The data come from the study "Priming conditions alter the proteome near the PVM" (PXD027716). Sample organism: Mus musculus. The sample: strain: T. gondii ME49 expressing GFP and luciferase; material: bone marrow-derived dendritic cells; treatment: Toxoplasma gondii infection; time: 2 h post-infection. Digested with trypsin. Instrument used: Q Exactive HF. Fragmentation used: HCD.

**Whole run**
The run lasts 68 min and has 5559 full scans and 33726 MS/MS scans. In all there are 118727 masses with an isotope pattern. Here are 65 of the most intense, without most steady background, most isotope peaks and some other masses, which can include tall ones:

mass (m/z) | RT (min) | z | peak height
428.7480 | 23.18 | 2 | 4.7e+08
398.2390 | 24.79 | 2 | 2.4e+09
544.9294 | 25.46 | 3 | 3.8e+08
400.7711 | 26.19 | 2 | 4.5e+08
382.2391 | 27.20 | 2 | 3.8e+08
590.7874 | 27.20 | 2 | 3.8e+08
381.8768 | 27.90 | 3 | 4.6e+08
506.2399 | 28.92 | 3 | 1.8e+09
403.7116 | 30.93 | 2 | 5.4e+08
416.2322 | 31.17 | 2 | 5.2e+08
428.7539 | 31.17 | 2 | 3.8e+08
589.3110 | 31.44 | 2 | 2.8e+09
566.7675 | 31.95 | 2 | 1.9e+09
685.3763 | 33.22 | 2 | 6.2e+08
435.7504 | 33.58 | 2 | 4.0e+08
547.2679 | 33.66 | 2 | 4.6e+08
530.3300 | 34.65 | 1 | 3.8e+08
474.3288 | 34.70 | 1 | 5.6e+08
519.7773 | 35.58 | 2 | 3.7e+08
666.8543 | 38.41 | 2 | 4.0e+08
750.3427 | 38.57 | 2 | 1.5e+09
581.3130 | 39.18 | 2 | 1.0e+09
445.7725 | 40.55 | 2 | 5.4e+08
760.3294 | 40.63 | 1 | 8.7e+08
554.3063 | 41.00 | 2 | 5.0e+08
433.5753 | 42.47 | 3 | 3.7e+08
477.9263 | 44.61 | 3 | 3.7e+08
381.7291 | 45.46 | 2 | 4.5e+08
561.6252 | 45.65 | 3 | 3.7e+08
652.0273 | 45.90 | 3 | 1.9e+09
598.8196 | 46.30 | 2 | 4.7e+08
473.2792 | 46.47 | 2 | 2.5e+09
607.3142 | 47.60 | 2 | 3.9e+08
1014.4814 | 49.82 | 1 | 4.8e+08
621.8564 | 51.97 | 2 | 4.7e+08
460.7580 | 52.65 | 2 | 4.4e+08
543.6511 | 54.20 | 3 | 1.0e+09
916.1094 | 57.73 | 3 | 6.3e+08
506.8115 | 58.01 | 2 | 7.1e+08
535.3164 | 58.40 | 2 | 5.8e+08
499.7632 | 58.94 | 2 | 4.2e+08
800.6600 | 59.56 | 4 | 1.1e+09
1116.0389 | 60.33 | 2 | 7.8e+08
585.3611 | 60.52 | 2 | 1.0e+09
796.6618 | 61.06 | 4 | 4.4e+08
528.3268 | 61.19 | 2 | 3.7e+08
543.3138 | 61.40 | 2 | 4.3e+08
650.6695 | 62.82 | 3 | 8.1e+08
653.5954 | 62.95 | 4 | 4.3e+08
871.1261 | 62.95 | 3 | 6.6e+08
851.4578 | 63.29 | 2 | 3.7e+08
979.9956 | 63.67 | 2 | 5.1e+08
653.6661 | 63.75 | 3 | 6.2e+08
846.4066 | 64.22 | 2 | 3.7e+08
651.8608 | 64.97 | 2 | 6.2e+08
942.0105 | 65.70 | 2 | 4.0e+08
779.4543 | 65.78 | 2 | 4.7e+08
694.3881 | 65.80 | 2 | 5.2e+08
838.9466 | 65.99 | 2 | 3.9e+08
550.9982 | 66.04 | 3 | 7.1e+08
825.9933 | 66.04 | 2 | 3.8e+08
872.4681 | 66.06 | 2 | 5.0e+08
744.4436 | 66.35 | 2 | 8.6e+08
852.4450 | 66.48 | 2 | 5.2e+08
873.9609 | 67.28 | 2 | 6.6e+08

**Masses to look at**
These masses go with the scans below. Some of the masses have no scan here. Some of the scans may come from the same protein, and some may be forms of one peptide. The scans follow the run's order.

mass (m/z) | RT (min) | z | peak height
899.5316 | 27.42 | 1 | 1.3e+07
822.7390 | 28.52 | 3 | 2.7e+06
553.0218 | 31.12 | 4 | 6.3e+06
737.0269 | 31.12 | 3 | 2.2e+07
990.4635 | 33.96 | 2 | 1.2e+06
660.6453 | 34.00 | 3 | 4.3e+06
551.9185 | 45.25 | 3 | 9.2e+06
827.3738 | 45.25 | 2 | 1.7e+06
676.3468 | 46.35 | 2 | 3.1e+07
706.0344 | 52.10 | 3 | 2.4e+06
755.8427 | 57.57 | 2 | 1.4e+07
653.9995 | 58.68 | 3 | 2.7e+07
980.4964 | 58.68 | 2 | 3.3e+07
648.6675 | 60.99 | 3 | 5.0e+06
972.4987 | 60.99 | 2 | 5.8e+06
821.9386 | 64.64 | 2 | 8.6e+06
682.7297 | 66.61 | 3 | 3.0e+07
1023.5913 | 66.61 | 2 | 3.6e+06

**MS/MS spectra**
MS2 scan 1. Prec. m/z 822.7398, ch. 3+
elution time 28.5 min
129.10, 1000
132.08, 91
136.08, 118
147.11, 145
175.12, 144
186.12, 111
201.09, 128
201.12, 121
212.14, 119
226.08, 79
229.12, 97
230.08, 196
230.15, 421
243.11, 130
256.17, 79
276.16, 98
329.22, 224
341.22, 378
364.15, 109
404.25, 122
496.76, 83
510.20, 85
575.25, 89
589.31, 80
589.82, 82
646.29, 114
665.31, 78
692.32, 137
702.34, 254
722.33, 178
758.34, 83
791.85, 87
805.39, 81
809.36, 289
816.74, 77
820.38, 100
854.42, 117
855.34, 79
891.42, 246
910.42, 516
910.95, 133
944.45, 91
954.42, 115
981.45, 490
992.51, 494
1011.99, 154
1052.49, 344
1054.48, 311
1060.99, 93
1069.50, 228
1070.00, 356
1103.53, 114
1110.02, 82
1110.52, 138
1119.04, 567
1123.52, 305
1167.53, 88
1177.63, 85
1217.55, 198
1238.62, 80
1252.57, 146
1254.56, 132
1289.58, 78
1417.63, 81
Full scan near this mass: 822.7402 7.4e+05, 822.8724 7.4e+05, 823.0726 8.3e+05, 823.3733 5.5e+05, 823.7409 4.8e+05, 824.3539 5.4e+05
Possible identities:
#1 TKVDSDITNEADGKPQTFDKEK (0.99)
From: Interferon-inducible GTPase 1 (Iigp1, Q9QZ85)
Fragment annotation: 147.11 [y1], 276.16 [y2], 404.25 [y3], 992.51 [y8], 496.76 [y8^2+], 1177.63 [y10], 589.31 [y10^2+], 854.42 [y15^2+], 1011.99 [y18^2+], 1069.50 [y19^2+], 1119.04 [y20^2+], 230.15 [b2], 329.22 [b3], 1103.53 [b10], 1289.58 [b12], 129.10 [y1-H2O], 1060.99 [y19-NH3^2+], 1110.02 [y20-H2O^2+], 1110.52 [y20-NH3^2+], 212.14 [b2-H2O], 816.74 [parent-H2O^3+], 364.15 [internal-TFD], 589.82 [y10^2+ isotope], 1070.00 [y19^2+ isotope]

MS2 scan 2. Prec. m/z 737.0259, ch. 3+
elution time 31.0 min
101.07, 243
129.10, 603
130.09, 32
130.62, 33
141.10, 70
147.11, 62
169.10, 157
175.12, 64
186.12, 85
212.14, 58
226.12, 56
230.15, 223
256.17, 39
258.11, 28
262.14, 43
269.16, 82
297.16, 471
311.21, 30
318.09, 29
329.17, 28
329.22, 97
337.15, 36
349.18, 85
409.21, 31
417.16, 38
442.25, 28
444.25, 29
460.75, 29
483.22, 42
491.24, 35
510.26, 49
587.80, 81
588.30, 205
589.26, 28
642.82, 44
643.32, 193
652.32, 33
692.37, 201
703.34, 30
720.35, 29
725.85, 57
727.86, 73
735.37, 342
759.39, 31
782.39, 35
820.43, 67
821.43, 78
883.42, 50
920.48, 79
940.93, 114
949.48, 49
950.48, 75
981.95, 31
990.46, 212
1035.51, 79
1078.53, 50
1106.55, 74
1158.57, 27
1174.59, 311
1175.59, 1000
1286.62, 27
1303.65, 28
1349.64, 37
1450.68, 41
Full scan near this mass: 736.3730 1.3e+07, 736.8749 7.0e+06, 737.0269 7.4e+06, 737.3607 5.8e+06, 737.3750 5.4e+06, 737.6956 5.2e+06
Against scan 1, the neutral mass is about 257.14 Da lighter. Shared peaks include scan 1's b2, b3 and y1. Moved by the same mass, divided by the ion's charge: that scan's y8 to 735.37 (y6 here), y10 to 920.48 (y8 here), y10^2+ to 460.75 (y8^2+ here), y15^2+ to 725.85 (y13^2+ here), y18^2+ to 883.42 (y16^2+ here).
Possible identities:
#1 TKVDSDITNEADGKPQTFDK (0.99)
From: Interferon-inducible GTPase 1 (Iigp1, Q9QZ85)
Fragment annotation: 147.11 [y1], 262.14 [y2], 409.21 [y3], 510.26 [y4], 735.37 [y6], 920.48 [y8], 460.75 [y8^2+], 1035.51 [y9], 1106.55 [y10], 1349.64 [y12], 1450.68 [y13], 725.85 [y13^2+], 782.39 [y14^2+], 883.42 [y16^2+], 940.93 [y17^2+], 990.46 [y18^2+], 703.34 [y19^3+], 230.15 [b2], 329.22 [b3], 444.25 [b4], 759.39 [b7], 129.10 [y1-H2O], 130.09 [y1-NH3], 981.95 [y18-NH3^2+], 212.14 [b2-H2O], 311.21 [b3-H2O], 318.09 [internal-DSD], 417.16 [internal-VDSD], 101.07 [imm(Q)]

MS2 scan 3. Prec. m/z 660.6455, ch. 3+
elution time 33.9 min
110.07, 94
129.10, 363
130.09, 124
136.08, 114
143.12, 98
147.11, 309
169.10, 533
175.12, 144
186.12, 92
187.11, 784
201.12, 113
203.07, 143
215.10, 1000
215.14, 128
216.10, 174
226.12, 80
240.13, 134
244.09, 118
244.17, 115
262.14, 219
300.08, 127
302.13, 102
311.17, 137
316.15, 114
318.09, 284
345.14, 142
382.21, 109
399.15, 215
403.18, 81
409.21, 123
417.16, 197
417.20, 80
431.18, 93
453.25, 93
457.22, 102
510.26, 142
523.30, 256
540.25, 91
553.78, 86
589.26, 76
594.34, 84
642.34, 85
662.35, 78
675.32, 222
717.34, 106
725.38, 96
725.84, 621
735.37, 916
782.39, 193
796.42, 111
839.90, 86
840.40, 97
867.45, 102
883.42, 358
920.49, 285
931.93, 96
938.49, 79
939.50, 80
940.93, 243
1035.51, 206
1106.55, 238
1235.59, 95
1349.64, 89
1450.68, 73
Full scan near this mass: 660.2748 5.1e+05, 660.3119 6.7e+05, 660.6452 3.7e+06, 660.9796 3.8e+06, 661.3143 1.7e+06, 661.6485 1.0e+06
Relative to scan 2, the neutral mass is about 229.14 Da lighter. Shared peaks include that scan's y9, y10, y12, y13, y13^2+, y14^2+, y16^2+ and y17^2+. Shifted by that mass: scan 2's b4 to 215.10 (b2 here).
Possible identities:
#1 VDSDITNEADGKPQTFDK (0.99)
From: Interferon-inducible GTPase 1 (Iigp1, Q9QZ85)
Fragment annotation: 147.11 [y1], 262.14 [y2], 409.21 [y3], 510.26 [y4], 735.37 [y6], 920.49 [y8], 1035.51 [y9], 1106.55 [y10], 553.78 [y10^2+], 1235.59 [y11], 1349.64 [y12], 675.32 [y12^2+], 1450.68 [y13], 725.84 [y13^2+], 782.39 [y14^2+], 839.90 [y15^2+], 883.42 [y16^2+], 940.93 [y17^2+], 215.10 [b2], 302.13 [b3], 417.16 [b4], 129.10 [y1-H2O], 130.09 [y1-NH3], 931.93 [y17-H2O^2+], 399.15 [b4-H2O], 187.11 [a2], 186.12 [internal-GK], 203.07 [internal-DS], 215.14 [internal-IT], 216.10 [internal-TN], 226.12 [internal-PQ], 244.09 [internal-NE], 300.08 [internal-DSD-H2O], 316.15 [internal-SDI], 318.09 [internal-DSD], 345.14 [internal-TNE], 417.20 [internal-SDIT], 431.18 [internal-DSDI], 589.26 [internal-PQTFD], 840.40 [y15^2+ isotope]

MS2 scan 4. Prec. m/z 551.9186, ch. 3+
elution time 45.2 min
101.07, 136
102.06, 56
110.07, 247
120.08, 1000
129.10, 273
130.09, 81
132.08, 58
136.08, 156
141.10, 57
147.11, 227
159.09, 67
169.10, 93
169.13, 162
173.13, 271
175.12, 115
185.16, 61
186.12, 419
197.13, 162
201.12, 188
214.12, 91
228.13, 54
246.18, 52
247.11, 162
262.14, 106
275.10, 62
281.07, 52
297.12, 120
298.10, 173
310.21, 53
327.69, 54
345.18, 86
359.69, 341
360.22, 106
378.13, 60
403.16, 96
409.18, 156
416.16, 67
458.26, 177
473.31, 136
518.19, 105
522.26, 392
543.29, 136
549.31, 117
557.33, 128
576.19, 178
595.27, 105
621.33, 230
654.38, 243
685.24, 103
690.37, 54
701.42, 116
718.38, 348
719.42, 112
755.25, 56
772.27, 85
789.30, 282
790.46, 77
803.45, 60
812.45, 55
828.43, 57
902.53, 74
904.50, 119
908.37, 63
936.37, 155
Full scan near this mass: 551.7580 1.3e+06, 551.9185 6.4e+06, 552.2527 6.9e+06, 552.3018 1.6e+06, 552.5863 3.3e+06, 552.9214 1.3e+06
Possible identities:
#1 NVC(cam)HYDFPVLM(ox)DK (0.99)
From: Interferon-inducible GTPase 1 (Iigp1, Q9QZ85)
Fragment annotation: 147.11 [y1], 262.14 [y2], 409.18 [y3], 522.26 [y4], 621.33 [y5], 718.38 [y6], 359.69 [y6^2+], 214.12 [b2], 789.30 [b6], 936.37 [b7], 129.10 [y1-H2O], 130.09 [y1-NH3], 345.18 [y3-CH4SO], 458.26 [y4-CH4SO], 557.33 [y5-CH4SO], 654.38 [y6-CH4SO], 327.69 [y6-CH4SO^2+], 772.27 [b6-NH3], 186.12 [a2], 908.37 [a7], 169.13 [internal-PV-CO], 197.13 [internal-PV], 298.10 [internal-C(cam)H], 310.21 [internal-PVL], 416.16 [internal-HYD], 576.19 [internal-C(cam)HYD], 110.07 [imm(H)], 120.08 [imm(F)], 136.08 [imm(Y)]

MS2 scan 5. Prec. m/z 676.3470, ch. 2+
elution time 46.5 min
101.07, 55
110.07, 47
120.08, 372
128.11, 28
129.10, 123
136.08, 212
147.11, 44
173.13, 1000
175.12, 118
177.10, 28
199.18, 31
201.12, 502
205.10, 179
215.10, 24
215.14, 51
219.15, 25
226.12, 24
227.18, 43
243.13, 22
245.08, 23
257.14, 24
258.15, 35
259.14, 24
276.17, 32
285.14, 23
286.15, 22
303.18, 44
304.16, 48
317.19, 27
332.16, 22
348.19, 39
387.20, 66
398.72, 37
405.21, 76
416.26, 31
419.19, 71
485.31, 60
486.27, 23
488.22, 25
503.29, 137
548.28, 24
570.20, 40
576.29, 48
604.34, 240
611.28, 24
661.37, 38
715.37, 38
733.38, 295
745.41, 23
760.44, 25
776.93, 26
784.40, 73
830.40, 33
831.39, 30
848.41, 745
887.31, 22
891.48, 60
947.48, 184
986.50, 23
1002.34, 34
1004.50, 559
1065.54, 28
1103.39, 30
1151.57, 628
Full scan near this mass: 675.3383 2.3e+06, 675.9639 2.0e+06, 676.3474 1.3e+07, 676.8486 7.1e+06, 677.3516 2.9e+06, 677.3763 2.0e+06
Possible identities:
#1 TVFGVDETSLQR (0.99)
From: Interferon-inducible GTPase 1 (Iigp1, Q9QZ85)
Fragment annotation: 175.12 [y1], 303.18 [y2], 416.26 [y3], 503.29 [y4], 604.34 [y5], 733.38 [y6], 848.41 [y7], 947.48 [y8], 1004.50 [y9], 1151.57 [y10], 576.29 [y10^2+], 201.12 [b2], 348.19 [b3], 405.21 [b4], 286.15 [y2-NH3], 715.37 [y6-H2O], 830.40 [y7-H2O], 986.50 [y9-H2O], 387.20 [b4-H2O], 486.27 [b5-H2O], 831.39 [b8-H2O], 173.13 [a2], 177.10 [internal-FG-CO], 205.10 [internal-FG], 215.10 [internal-VD], 245.08 [internal-DE], 419.19 [internal-FGVD], 101.07 [imm(Q)], 120.08 [imm(F)]

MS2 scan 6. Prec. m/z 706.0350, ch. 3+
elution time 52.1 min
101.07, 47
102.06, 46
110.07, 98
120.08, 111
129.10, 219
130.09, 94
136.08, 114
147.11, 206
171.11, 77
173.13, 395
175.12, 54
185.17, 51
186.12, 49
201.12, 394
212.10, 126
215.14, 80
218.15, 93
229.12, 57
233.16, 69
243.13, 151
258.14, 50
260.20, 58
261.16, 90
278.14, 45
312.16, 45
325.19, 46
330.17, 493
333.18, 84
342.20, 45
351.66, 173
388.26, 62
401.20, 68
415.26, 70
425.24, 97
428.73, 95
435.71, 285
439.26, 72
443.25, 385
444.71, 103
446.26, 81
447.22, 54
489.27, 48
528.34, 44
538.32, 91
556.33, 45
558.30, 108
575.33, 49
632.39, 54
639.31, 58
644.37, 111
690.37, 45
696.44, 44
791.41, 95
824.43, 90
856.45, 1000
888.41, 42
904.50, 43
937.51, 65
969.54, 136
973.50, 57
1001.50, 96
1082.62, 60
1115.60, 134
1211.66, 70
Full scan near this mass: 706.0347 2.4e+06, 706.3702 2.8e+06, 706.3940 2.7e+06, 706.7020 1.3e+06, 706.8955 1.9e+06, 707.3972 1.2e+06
Possible identities:
#1 RHNFM(ox)VSLPNITDSVIEK (0.99)
From: Interferon-inducible GTPase 1 (Iigp1, Q9QZ85)
Fragment annotation: 147.11 [y1], 575.33 [y5], 690.37 [y6], 791.41 [y7], 904.50 [y8], 1115.60 [y10], 558.30 [y10^2+], 278.14 [b4^2+], 351.66 [b5^2+], 401.20 [b6^2+], 888.41 [b7], 444.71 [b7^2+], 1001.50 [b8], 129.10 [y1-H2O], 130.09 [y1-NH3], 258.14 [y2-H2O], 435.71 [b7-H2O^2+], 973.50 [a8], 325.19 [internal-LPN], 342.20 [internal-VIE], 447.22 [internal-M(ox)VSL], 102.06 [imm(E)], 110.07 [imm(H)], 120.08 [imm(F)]
Likely interfering peptide: TVELLPDGAANLAK (2+, m/z 706.39): 201.12 [b2], 218.15 [y2], 330.17 [b3], 443.25 [b4], 556.33 [b5], 644.37 [y7], 856.45 [y9], 969.54 [y10], 1082.62 [y11], 1211.66 [y12]

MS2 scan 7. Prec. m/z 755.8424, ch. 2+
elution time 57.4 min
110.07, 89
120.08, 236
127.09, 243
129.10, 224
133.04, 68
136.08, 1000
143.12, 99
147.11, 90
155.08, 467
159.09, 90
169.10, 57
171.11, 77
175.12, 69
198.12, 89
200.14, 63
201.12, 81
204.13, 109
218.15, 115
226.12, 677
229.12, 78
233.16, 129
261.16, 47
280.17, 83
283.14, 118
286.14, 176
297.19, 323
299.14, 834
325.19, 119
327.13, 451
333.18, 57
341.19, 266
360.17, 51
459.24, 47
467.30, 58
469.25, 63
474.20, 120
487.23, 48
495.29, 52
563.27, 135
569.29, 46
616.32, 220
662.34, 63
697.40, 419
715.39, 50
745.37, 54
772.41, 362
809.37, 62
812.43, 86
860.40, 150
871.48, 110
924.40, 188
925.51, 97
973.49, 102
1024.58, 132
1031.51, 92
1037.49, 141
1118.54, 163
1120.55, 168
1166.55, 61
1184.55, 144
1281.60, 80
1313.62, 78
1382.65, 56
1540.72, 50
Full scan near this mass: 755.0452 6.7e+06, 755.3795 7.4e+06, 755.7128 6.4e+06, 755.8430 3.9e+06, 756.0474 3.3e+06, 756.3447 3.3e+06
Possible identities:
#1 YYFLDM(ox)VTEDAK (0.99)
From: Interferon-inducible GTPase 1 (Iigp1, Q9QZ85)
Fragment annotation: 147.11 [y1], 218.15 [y2], 333.18 [y3], 563.27 [y5], 662.34 [y6], 809.37 [y7], 924.40 [y8], 1037.49 [y9], 1184.55 [y10], 327.13 [b2], 474.20 [b3], 129.10 [y1-H2O], 200.14 [y2-H2O], 201.12 [y2-NH3], 745.37 [y7-CH4SO], 860.40 [y8-CH4SO], 973.49 [y9-CH4SO], 1120.55 [y10-CH4SO], 1166.55 [y10-H2O], 299.14 [a2], 120.08 [imm(F)], 136.08 [imm(Y)]
Likely interfering peptide: GPAVGIDLGTTYSC(cam)VGVFQHGK (3+, m/z 755.04): 155.08 [b2], 204.13 [y2], 226.12 [b3], 325.19 [b4], 341.19 [y3], 469.25 [y4], 495.29 [b6], 616.32 [y5], 715.39 [y6], 772.41 [y7], 871.48 [y8], 1031.51 [y9], 1118.54 [y10], 1281.60 [y11], 1382.65 [y12], 1540.72 [y14]

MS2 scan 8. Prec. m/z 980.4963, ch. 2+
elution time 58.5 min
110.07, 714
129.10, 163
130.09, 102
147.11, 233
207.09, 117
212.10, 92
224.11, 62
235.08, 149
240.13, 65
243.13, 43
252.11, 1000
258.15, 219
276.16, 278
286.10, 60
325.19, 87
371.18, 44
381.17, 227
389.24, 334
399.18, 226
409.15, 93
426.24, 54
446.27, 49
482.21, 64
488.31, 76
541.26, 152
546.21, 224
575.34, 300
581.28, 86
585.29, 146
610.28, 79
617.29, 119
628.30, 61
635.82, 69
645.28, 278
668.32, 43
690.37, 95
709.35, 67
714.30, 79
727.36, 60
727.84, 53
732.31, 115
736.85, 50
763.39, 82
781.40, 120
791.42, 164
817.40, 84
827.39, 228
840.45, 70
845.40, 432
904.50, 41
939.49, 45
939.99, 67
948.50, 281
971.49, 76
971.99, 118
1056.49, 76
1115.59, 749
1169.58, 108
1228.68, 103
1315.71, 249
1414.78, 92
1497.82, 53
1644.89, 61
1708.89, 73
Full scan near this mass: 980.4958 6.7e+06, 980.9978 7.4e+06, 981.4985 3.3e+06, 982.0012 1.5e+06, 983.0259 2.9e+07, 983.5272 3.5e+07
Relative to scan 6, the neutral mass is about 156.11 Da lighter. Shared peaks include scan 6's y1, y5, y6, y7, y8 and y10. Moved by the same mass: scan 6's b7 to 732.31 (b6 here), b8 to 845.40 (b7 here).
Possible identities:
#1 HNFM(ox)VSLPNITDSVIEK (0.99)
From: Interferon-inducible GTPase 1 (Iigp1, Q9QZ85)
Fragment annotation: 147.11 [y1], 276.16 [y2], 389.24 [y3], 488.31 [y4], 575.34 [y5], 690.37 [y6], 791.42 [y7], 904.50 [y8], 1115.59 [y10], 1228.68 [y11], 1315.71 [y12], 1414.78 [y13], 1708.89 [y15], 252.11 [b2], 399.18 [b3], 546.21 [b4], 645.28 [b5], 732.31 [b6], 845.40 [b7], 1056.49 [b9], 1169.58 [b10], 585.29 [b10^2+], 635.82 [b11^2+], 736.85 [b13^2+], 129.10 [y1-H2O], 130.09 [y1-NH3], 258.15 [y2-H2O], 1497.82 [y14-CH4SO], 1644.89 [y15-CH4SO], 235.08 [b2-NH3], 381.17 [b3-H2O], 482.21 [b4-CH4SO], 581.28 [b5-CH4SO], 668.32 [b6-CH4SO], 714.30 [b6-H2O], 781.40 [b7-CH4SO], 827.39 [b7-H2O], 727.84 [b13-H2O^2+], 224.11 [a2], 371.18 [a3], 617.29 [a5], 817.40 [a7], 948.50 [parent-CH4SO^2+], 971.49 [parent-H2O^2+], 971.99 [parent-NH3^2+], 212.10 [internal-PN], 243.13 [internal-IE], 325.19 [internal-LPN], 409.15 [internal-NFM(ox)], 426.24 [internal-PNIT], 541.26 [internal-PNITD], 628.30 [internal-PNITDS], 110.07 [imm(H)]

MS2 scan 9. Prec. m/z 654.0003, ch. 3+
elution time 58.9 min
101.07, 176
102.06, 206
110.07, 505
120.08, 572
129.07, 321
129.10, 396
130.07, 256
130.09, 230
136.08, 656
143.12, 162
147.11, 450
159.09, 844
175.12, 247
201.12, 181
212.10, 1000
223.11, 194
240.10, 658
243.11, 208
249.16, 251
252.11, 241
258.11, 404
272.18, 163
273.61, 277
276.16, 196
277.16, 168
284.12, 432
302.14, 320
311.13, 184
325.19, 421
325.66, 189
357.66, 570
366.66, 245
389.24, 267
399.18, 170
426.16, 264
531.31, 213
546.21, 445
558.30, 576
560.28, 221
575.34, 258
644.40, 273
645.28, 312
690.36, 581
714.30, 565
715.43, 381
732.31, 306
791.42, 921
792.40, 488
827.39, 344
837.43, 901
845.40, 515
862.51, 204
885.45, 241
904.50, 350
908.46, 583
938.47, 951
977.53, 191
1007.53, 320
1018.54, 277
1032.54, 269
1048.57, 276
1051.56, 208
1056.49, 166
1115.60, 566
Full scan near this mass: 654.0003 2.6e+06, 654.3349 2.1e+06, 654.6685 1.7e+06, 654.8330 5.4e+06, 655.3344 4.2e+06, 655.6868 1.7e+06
Same neutral mass as scan 8, at another charge and at about the same time. The peaks in common include scan 8's y1, y2, y3, y5, y6, y7, y8 and y10.
Possible identities:
#1 HNFM(ox)VSLPNITDSVIEK (0.99)
From: Interferon-inducible GTPase 1 (Iigp1, Q9QZ85)
Fragment annotation: 147.11 [y1], 276.16 [y2], 389.24 [y3], 575.34 [y5], 690.36 [y6], 791.42 [y7], 904.50 [y8], 1018.54 [y9], 1115.60 [y10], 558.30 [y10^2+], 252.11 [b2], 399.18 [b3], 546.21 [b4], 273.61 [b4^2+], 645.28 [b5], 732.31 [b6], 366.66 [b6^2+], 845.40 [b7], 1056.49 [b9], 129.10 [y1-H2O], 130.09 [y1-NH3], 714.30 [b6-H2O], 357.66 [b6-H2O^2+], 827.39 [b7-H2O], 201.12 [internal-SL], 212.10 [internal-PN], 284.12 [internal-DSV-H2O], 302.14 [internal-DSV], 325.19 [internal-LPN], 102.06 [imm(E)], 110.07 [imm(H)], 120.08 [imm(F)]
Likely interfering peptide: EQADFAIEALAK (2+, m/z 653.34): 258.11 [b2], 531.31 [y5], 644.40 [y6], 715.43 [y7], 862.51 [y8], 977.53 [y9], 1048.57 [y10]

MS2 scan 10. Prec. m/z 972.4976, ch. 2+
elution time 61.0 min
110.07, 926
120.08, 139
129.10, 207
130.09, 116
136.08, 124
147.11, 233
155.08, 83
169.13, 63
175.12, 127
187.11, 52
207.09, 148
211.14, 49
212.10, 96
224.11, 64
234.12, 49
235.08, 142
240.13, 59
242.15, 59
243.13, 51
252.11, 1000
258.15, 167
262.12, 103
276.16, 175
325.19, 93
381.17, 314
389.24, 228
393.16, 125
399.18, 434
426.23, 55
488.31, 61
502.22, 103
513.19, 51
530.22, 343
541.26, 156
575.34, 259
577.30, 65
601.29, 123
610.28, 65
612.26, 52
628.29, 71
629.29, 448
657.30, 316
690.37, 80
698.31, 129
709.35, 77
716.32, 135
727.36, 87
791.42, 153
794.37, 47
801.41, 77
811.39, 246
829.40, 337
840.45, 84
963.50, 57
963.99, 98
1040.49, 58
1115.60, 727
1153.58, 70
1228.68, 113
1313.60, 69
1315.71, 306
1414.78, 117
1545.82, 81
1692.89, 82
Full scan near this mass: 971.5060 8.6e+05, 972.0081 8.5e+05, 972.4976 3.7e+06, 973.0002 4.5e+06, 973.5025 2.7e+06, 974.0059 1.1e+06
Against scan 8, this peptide measures about 16.00 Da lighter. Recurring here: scan 8's y4, y5, y6, y7, y10, y11, y12 and y13. Shifted by that mass: scan 8's b4 to 530.22, b5 to 629.29, b6 to 716.32, b7 to 829.40, b9 to 1040.49.
Possible identities:
#1 HNFMVSLPNITDSVIEK (0.99)
From: Interferon-inducible GTPase 1 (Iigp1, Q9QZ85)
Fragment annotation: 147.11 [y1], 276.16 [y2], 389.24 [y3], 488.31 [y4], 575.34 [y5], 690.37 [y6], 791.42 [y7], 1115.60 [y10], 1228.68 [y11], 1315.71 [y12], 1414.78 [y13], 1545.82 [y14], 1692.89 [y15], 252.11 [b2], 399.18 [b3], 530.22 [b4], 629.29 [b5], 716.32 [b6], 829.40 [b7], 1040.49 [b9], 1153.58 [b10], 577.30 [b10^2+], 129.10 [y1-H2O], 130.09 [y1-NH3], 258.15 [y2-H2O], 235.08 [b2-NH3], 381.17 [b3-H2O], 513.19 [b4-NH3], 612.26 [b5-NH3], 698.31 [b6-H2O], 811.39 [b7-H2O], 224.11 [a2], 502.22 [a4], 601.29 [a5], 801.41 [a7], 963.50 [parent-H2O^2+], 963.99 [parent-NH3^2+], 187.11 [internal-VS], 211.14 [internal-LP], 212.10 [internal-PN], 234.12 [internal-NF-CO], 243.13 [internal-IE], 262.12 [internal-NF], 325.19 [internal-LPN], 393.16 [internal-NFM], 426.23 [internal-PNIT], 541.26 [internal-PNITD], 628.29 [internal-PNITDS], 110.07 [imm(H)], 120.08 [imm(F)]

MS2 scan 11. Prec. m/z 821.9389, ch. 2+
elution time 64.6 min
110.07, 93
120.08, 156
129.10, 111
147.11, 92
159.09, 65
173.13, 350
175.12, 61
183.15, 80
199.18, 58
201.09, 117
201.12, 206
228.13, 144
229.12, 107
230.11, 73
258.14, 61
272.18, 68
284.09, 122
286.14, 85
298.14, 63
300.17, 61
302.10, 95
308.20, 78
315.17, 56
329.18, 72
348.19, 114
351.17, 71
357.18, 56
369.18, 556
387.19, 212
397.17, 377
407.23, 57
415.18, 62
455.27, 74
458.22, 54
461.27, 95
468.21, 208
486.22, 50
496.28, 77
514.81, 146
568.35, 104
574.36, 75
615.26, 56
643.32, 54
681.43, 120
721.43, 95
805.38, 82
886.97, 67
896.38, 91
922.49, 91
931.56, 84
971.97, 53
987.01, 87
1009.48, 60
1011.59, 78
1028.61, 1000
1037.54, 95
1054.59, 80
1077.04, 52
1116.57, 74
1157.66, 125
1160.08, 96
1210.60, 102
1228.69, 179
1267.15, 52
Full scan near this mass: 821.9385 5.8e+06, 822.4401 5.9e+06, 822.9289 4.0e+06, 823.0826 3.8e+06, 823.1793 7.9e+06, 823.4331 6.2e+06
Possible identities:
#1 EN(deam)GIAEPPIFLLSNK (0.95)
From: Interferon-inducible GTPase 1 (Iigp1, Q9QZ85)
Fragment annotation: 147.11 [y1], 348.19 [y3], 461.27 [y4], 574.36 [y5], 721.43 [y6], 931.56 [y8], 1028.61 [y9], 514.81 [y9^2+], 1157.66 [y10], 1228.69 [y11], 302.10 [b3], 415.18 [b4], 486.22 [b5], 615.26 [b6], 129.10 [y1-H2O], 1011.59 [y9-NH3], 284.09 [b3-H2O], 397.17 [b4-H2O], 468.21 [b5-H2O], 387.19 [a4], 458.22 [a5], 173.13 [internal-LS-CO], 201.09 [internal-AE], 201.12 [internal-LS], 286.14 [internal-N(deam)GI], 298.14 [internal-AEP], 308.20 [internal-PPI], 315.17 [internal-LSN], 357.18 [internal-N(deam)GIA], 455.27 [internal-PPIF], 568.35 [internal-PPIFL], 681.43 [internal-PPIFLL], 120.08 [imm(F)]

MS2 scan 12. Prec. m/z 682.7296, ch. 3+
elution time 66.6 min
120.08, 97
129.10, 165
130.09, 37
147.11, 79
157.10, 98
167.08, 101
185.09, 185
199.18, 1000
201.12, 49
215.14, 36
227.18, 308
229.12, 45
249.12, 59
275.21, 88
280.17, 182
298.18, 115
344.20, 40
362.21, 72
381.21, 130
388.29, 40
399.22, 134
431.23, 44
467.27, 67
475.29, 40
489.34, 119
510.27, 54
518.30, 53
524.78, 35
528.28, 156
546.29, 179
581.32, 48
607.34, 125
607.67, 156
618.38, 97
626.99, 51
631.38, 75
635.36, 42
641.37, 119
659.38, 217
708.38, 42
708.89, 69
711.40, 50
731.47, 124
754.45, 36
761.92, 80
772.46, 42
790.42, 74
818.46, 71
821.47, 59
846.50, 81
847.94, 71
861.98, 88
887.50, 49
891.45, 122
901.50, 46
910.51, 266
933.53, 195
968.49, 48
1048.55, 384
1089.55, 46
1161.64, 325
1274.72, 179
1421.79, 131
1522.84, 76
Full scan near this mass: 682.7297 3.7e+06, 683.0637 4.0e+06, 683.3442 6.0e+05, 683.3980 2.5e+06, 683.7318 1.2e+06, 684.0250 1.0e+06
Possible identities:
#1 IIPSLTFLLDSDLETLKK (0.99)
From: Interferon-inducible GTPase 1 (Iigp1, Q9QZ85)
Fragment annotation: 147.11 [y1], 275.21 [y2], 388.29 [y3], 489.34 [y4], 618.38 [y5], 731.47 [y6], 846.50 [y7], 933.53 [y8], 467.27 [y8^2+], 1048.55 [y9], 524.78 [y9^2+], 1161.64 [y10], 581.32 [y10^2+], 1274.72 [y11], 1421.79 [y12], 711.40 [y12^2+], 1522.84 [y13], 761.92 [y13^2+], 818.46 [y14^2+], 861.98 [y15^2+], 910.51 [y16^2+], 607.34 [y16^3+], 227.18 [b2], 772.46 [b7], 129.10 [y1-H2O], 130.09 [y1-NH3], 901.50 [y16-H2O^2+], 754.45 [b7-H2O], 199.18 [a2], 157.10 [internal-PS-CO], 167.08 [internal-PS-H2O], 185.09 [internal-PS], 201.12 [internal-SL], 215.14 [internal-LT], 229.12 [internal-LD], 249.12 [internal-TF], 280.17 [internal-IPS-H2O], 298.18 [internal-IPS], 344.20 [internal-LTF-H2O], 362.21 [internal-LTF], 399.22 [internal-PSLT], 475.29 [internal-LTFL], 546.29 [internal-PSLTF], 659.38 [internal-PSLTFL], 120.08 [imm(F)], 607.67 [y16^3+ isotope]

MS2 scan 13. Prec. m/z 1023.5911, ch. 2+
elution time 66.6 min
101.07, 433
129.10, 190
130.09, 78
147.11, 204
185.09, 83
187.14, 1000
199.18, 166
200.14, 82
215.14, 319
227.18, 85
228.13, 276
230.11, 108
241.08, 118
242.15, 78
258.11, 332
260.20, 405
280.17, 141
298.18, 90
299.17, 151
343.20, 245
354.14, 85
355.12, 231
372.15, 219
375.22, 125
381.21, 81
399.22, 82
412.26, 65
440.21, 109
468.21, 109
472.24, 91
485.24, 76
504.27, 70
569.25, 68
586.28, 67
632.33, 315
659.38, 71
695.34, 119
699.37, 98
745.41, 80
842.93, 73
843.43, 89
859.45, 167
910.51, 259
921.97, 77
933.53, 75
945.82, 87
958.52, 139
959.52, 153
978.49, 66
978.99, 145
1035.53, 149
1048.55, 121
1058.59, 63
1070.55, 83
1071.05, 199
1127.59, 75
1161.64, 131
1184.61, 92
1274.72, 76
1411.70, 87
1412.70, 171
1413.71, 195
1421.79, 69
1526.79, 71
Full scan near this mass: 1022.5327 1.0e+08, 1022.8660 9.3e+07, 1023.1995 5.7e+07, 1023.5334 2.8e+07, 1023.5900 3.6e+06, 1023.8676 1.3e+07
Same neutral mass as scan 12, in a different charge state and at about the same time. Shared peaks include that scan's b2, y1, y8, y9, y10, y11, y12 and y16^2+.
Possible identities:
#1 IIPSLTFLLDSDLETLKK (0.90)
From: Interferon-inducible GTPase 1 (Iigp1, Q9QZ85)
Fragment annotation: 147.11 [y1], 933.53 [y8], 1048.55 [y9], 1161.64 [y10], 1274.72 [y11], 1421.79 [y12], 910.51 [y16^2+], 227.18 [b2], 129.10 [y1-H2O], 130.09 [y1-NH3], 199.18 [a2]

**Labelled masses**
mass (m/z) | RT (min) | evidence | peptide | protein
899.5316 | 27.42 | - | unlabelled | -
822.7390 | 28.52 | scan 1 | TKVDSDITNEADGKPQTFDKEK | Iigp1
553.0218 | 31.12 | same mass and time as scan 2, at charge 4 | TKVDSDITNEADGKPQTFDK | Iigp1
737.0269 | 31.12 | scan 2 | TKVDSDITNEADGKPQTFDK | Iigp1
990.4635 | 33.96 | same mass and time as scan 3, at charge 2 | VDSDITNEADGKPQTFDK | Iigp1
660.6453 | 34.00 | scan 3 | VDSDITNEADGKPQTFDK | Iigp1
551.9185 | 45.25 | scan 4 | NVC(cam)HYDFPVLM(ox)DK | Iigp1
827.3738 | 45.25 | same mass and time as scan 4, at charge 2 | NVC(cam)HYDFPVLM(ox)DK | Iigp1
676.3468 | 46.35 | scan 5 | TVFGVDETSLQR | Iigp1
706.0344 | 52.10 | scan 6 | RHNFM(ox)VSLPNITDSVIEK | Iigp1
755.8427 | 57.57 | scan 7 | YYFLDM(ox)VTEDAK | Iigp1
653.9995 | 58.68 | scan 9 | HNFM(ox)VSLPNITDSVIEK | Iigp1
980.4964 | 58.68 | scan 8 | HNFM(ox)VSLPNITDSVIEK | Iigp1
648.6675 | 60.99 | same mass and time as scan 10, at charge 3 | HNFMVSLPNITDSVIEK | Iigp1
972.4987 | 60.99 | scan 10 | HNFMVSLPNITDSVIEK | Iigp1
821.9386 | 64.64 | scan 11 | EN(deam)GIAEPPIFLLSNK | Iigp1
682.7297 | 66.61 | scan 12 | IIPSLTFLLDSDLETLKK | Iigp1
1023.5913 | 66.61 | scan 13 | IIPSLTFLLDSDLETLKK | Iigp1

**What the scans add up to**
- Scans 1, 2, 3, 4, 5, 6, 7, 8, 9, 10, 11, 12 and 13: 10 peptides of Interferon-inducible GTPase 1 (Iigp1, Q9QZ85). These scans cover residues 183-204, 219-246, 256-273, 294-311, 318-329 and 392-403 of its 413 residues.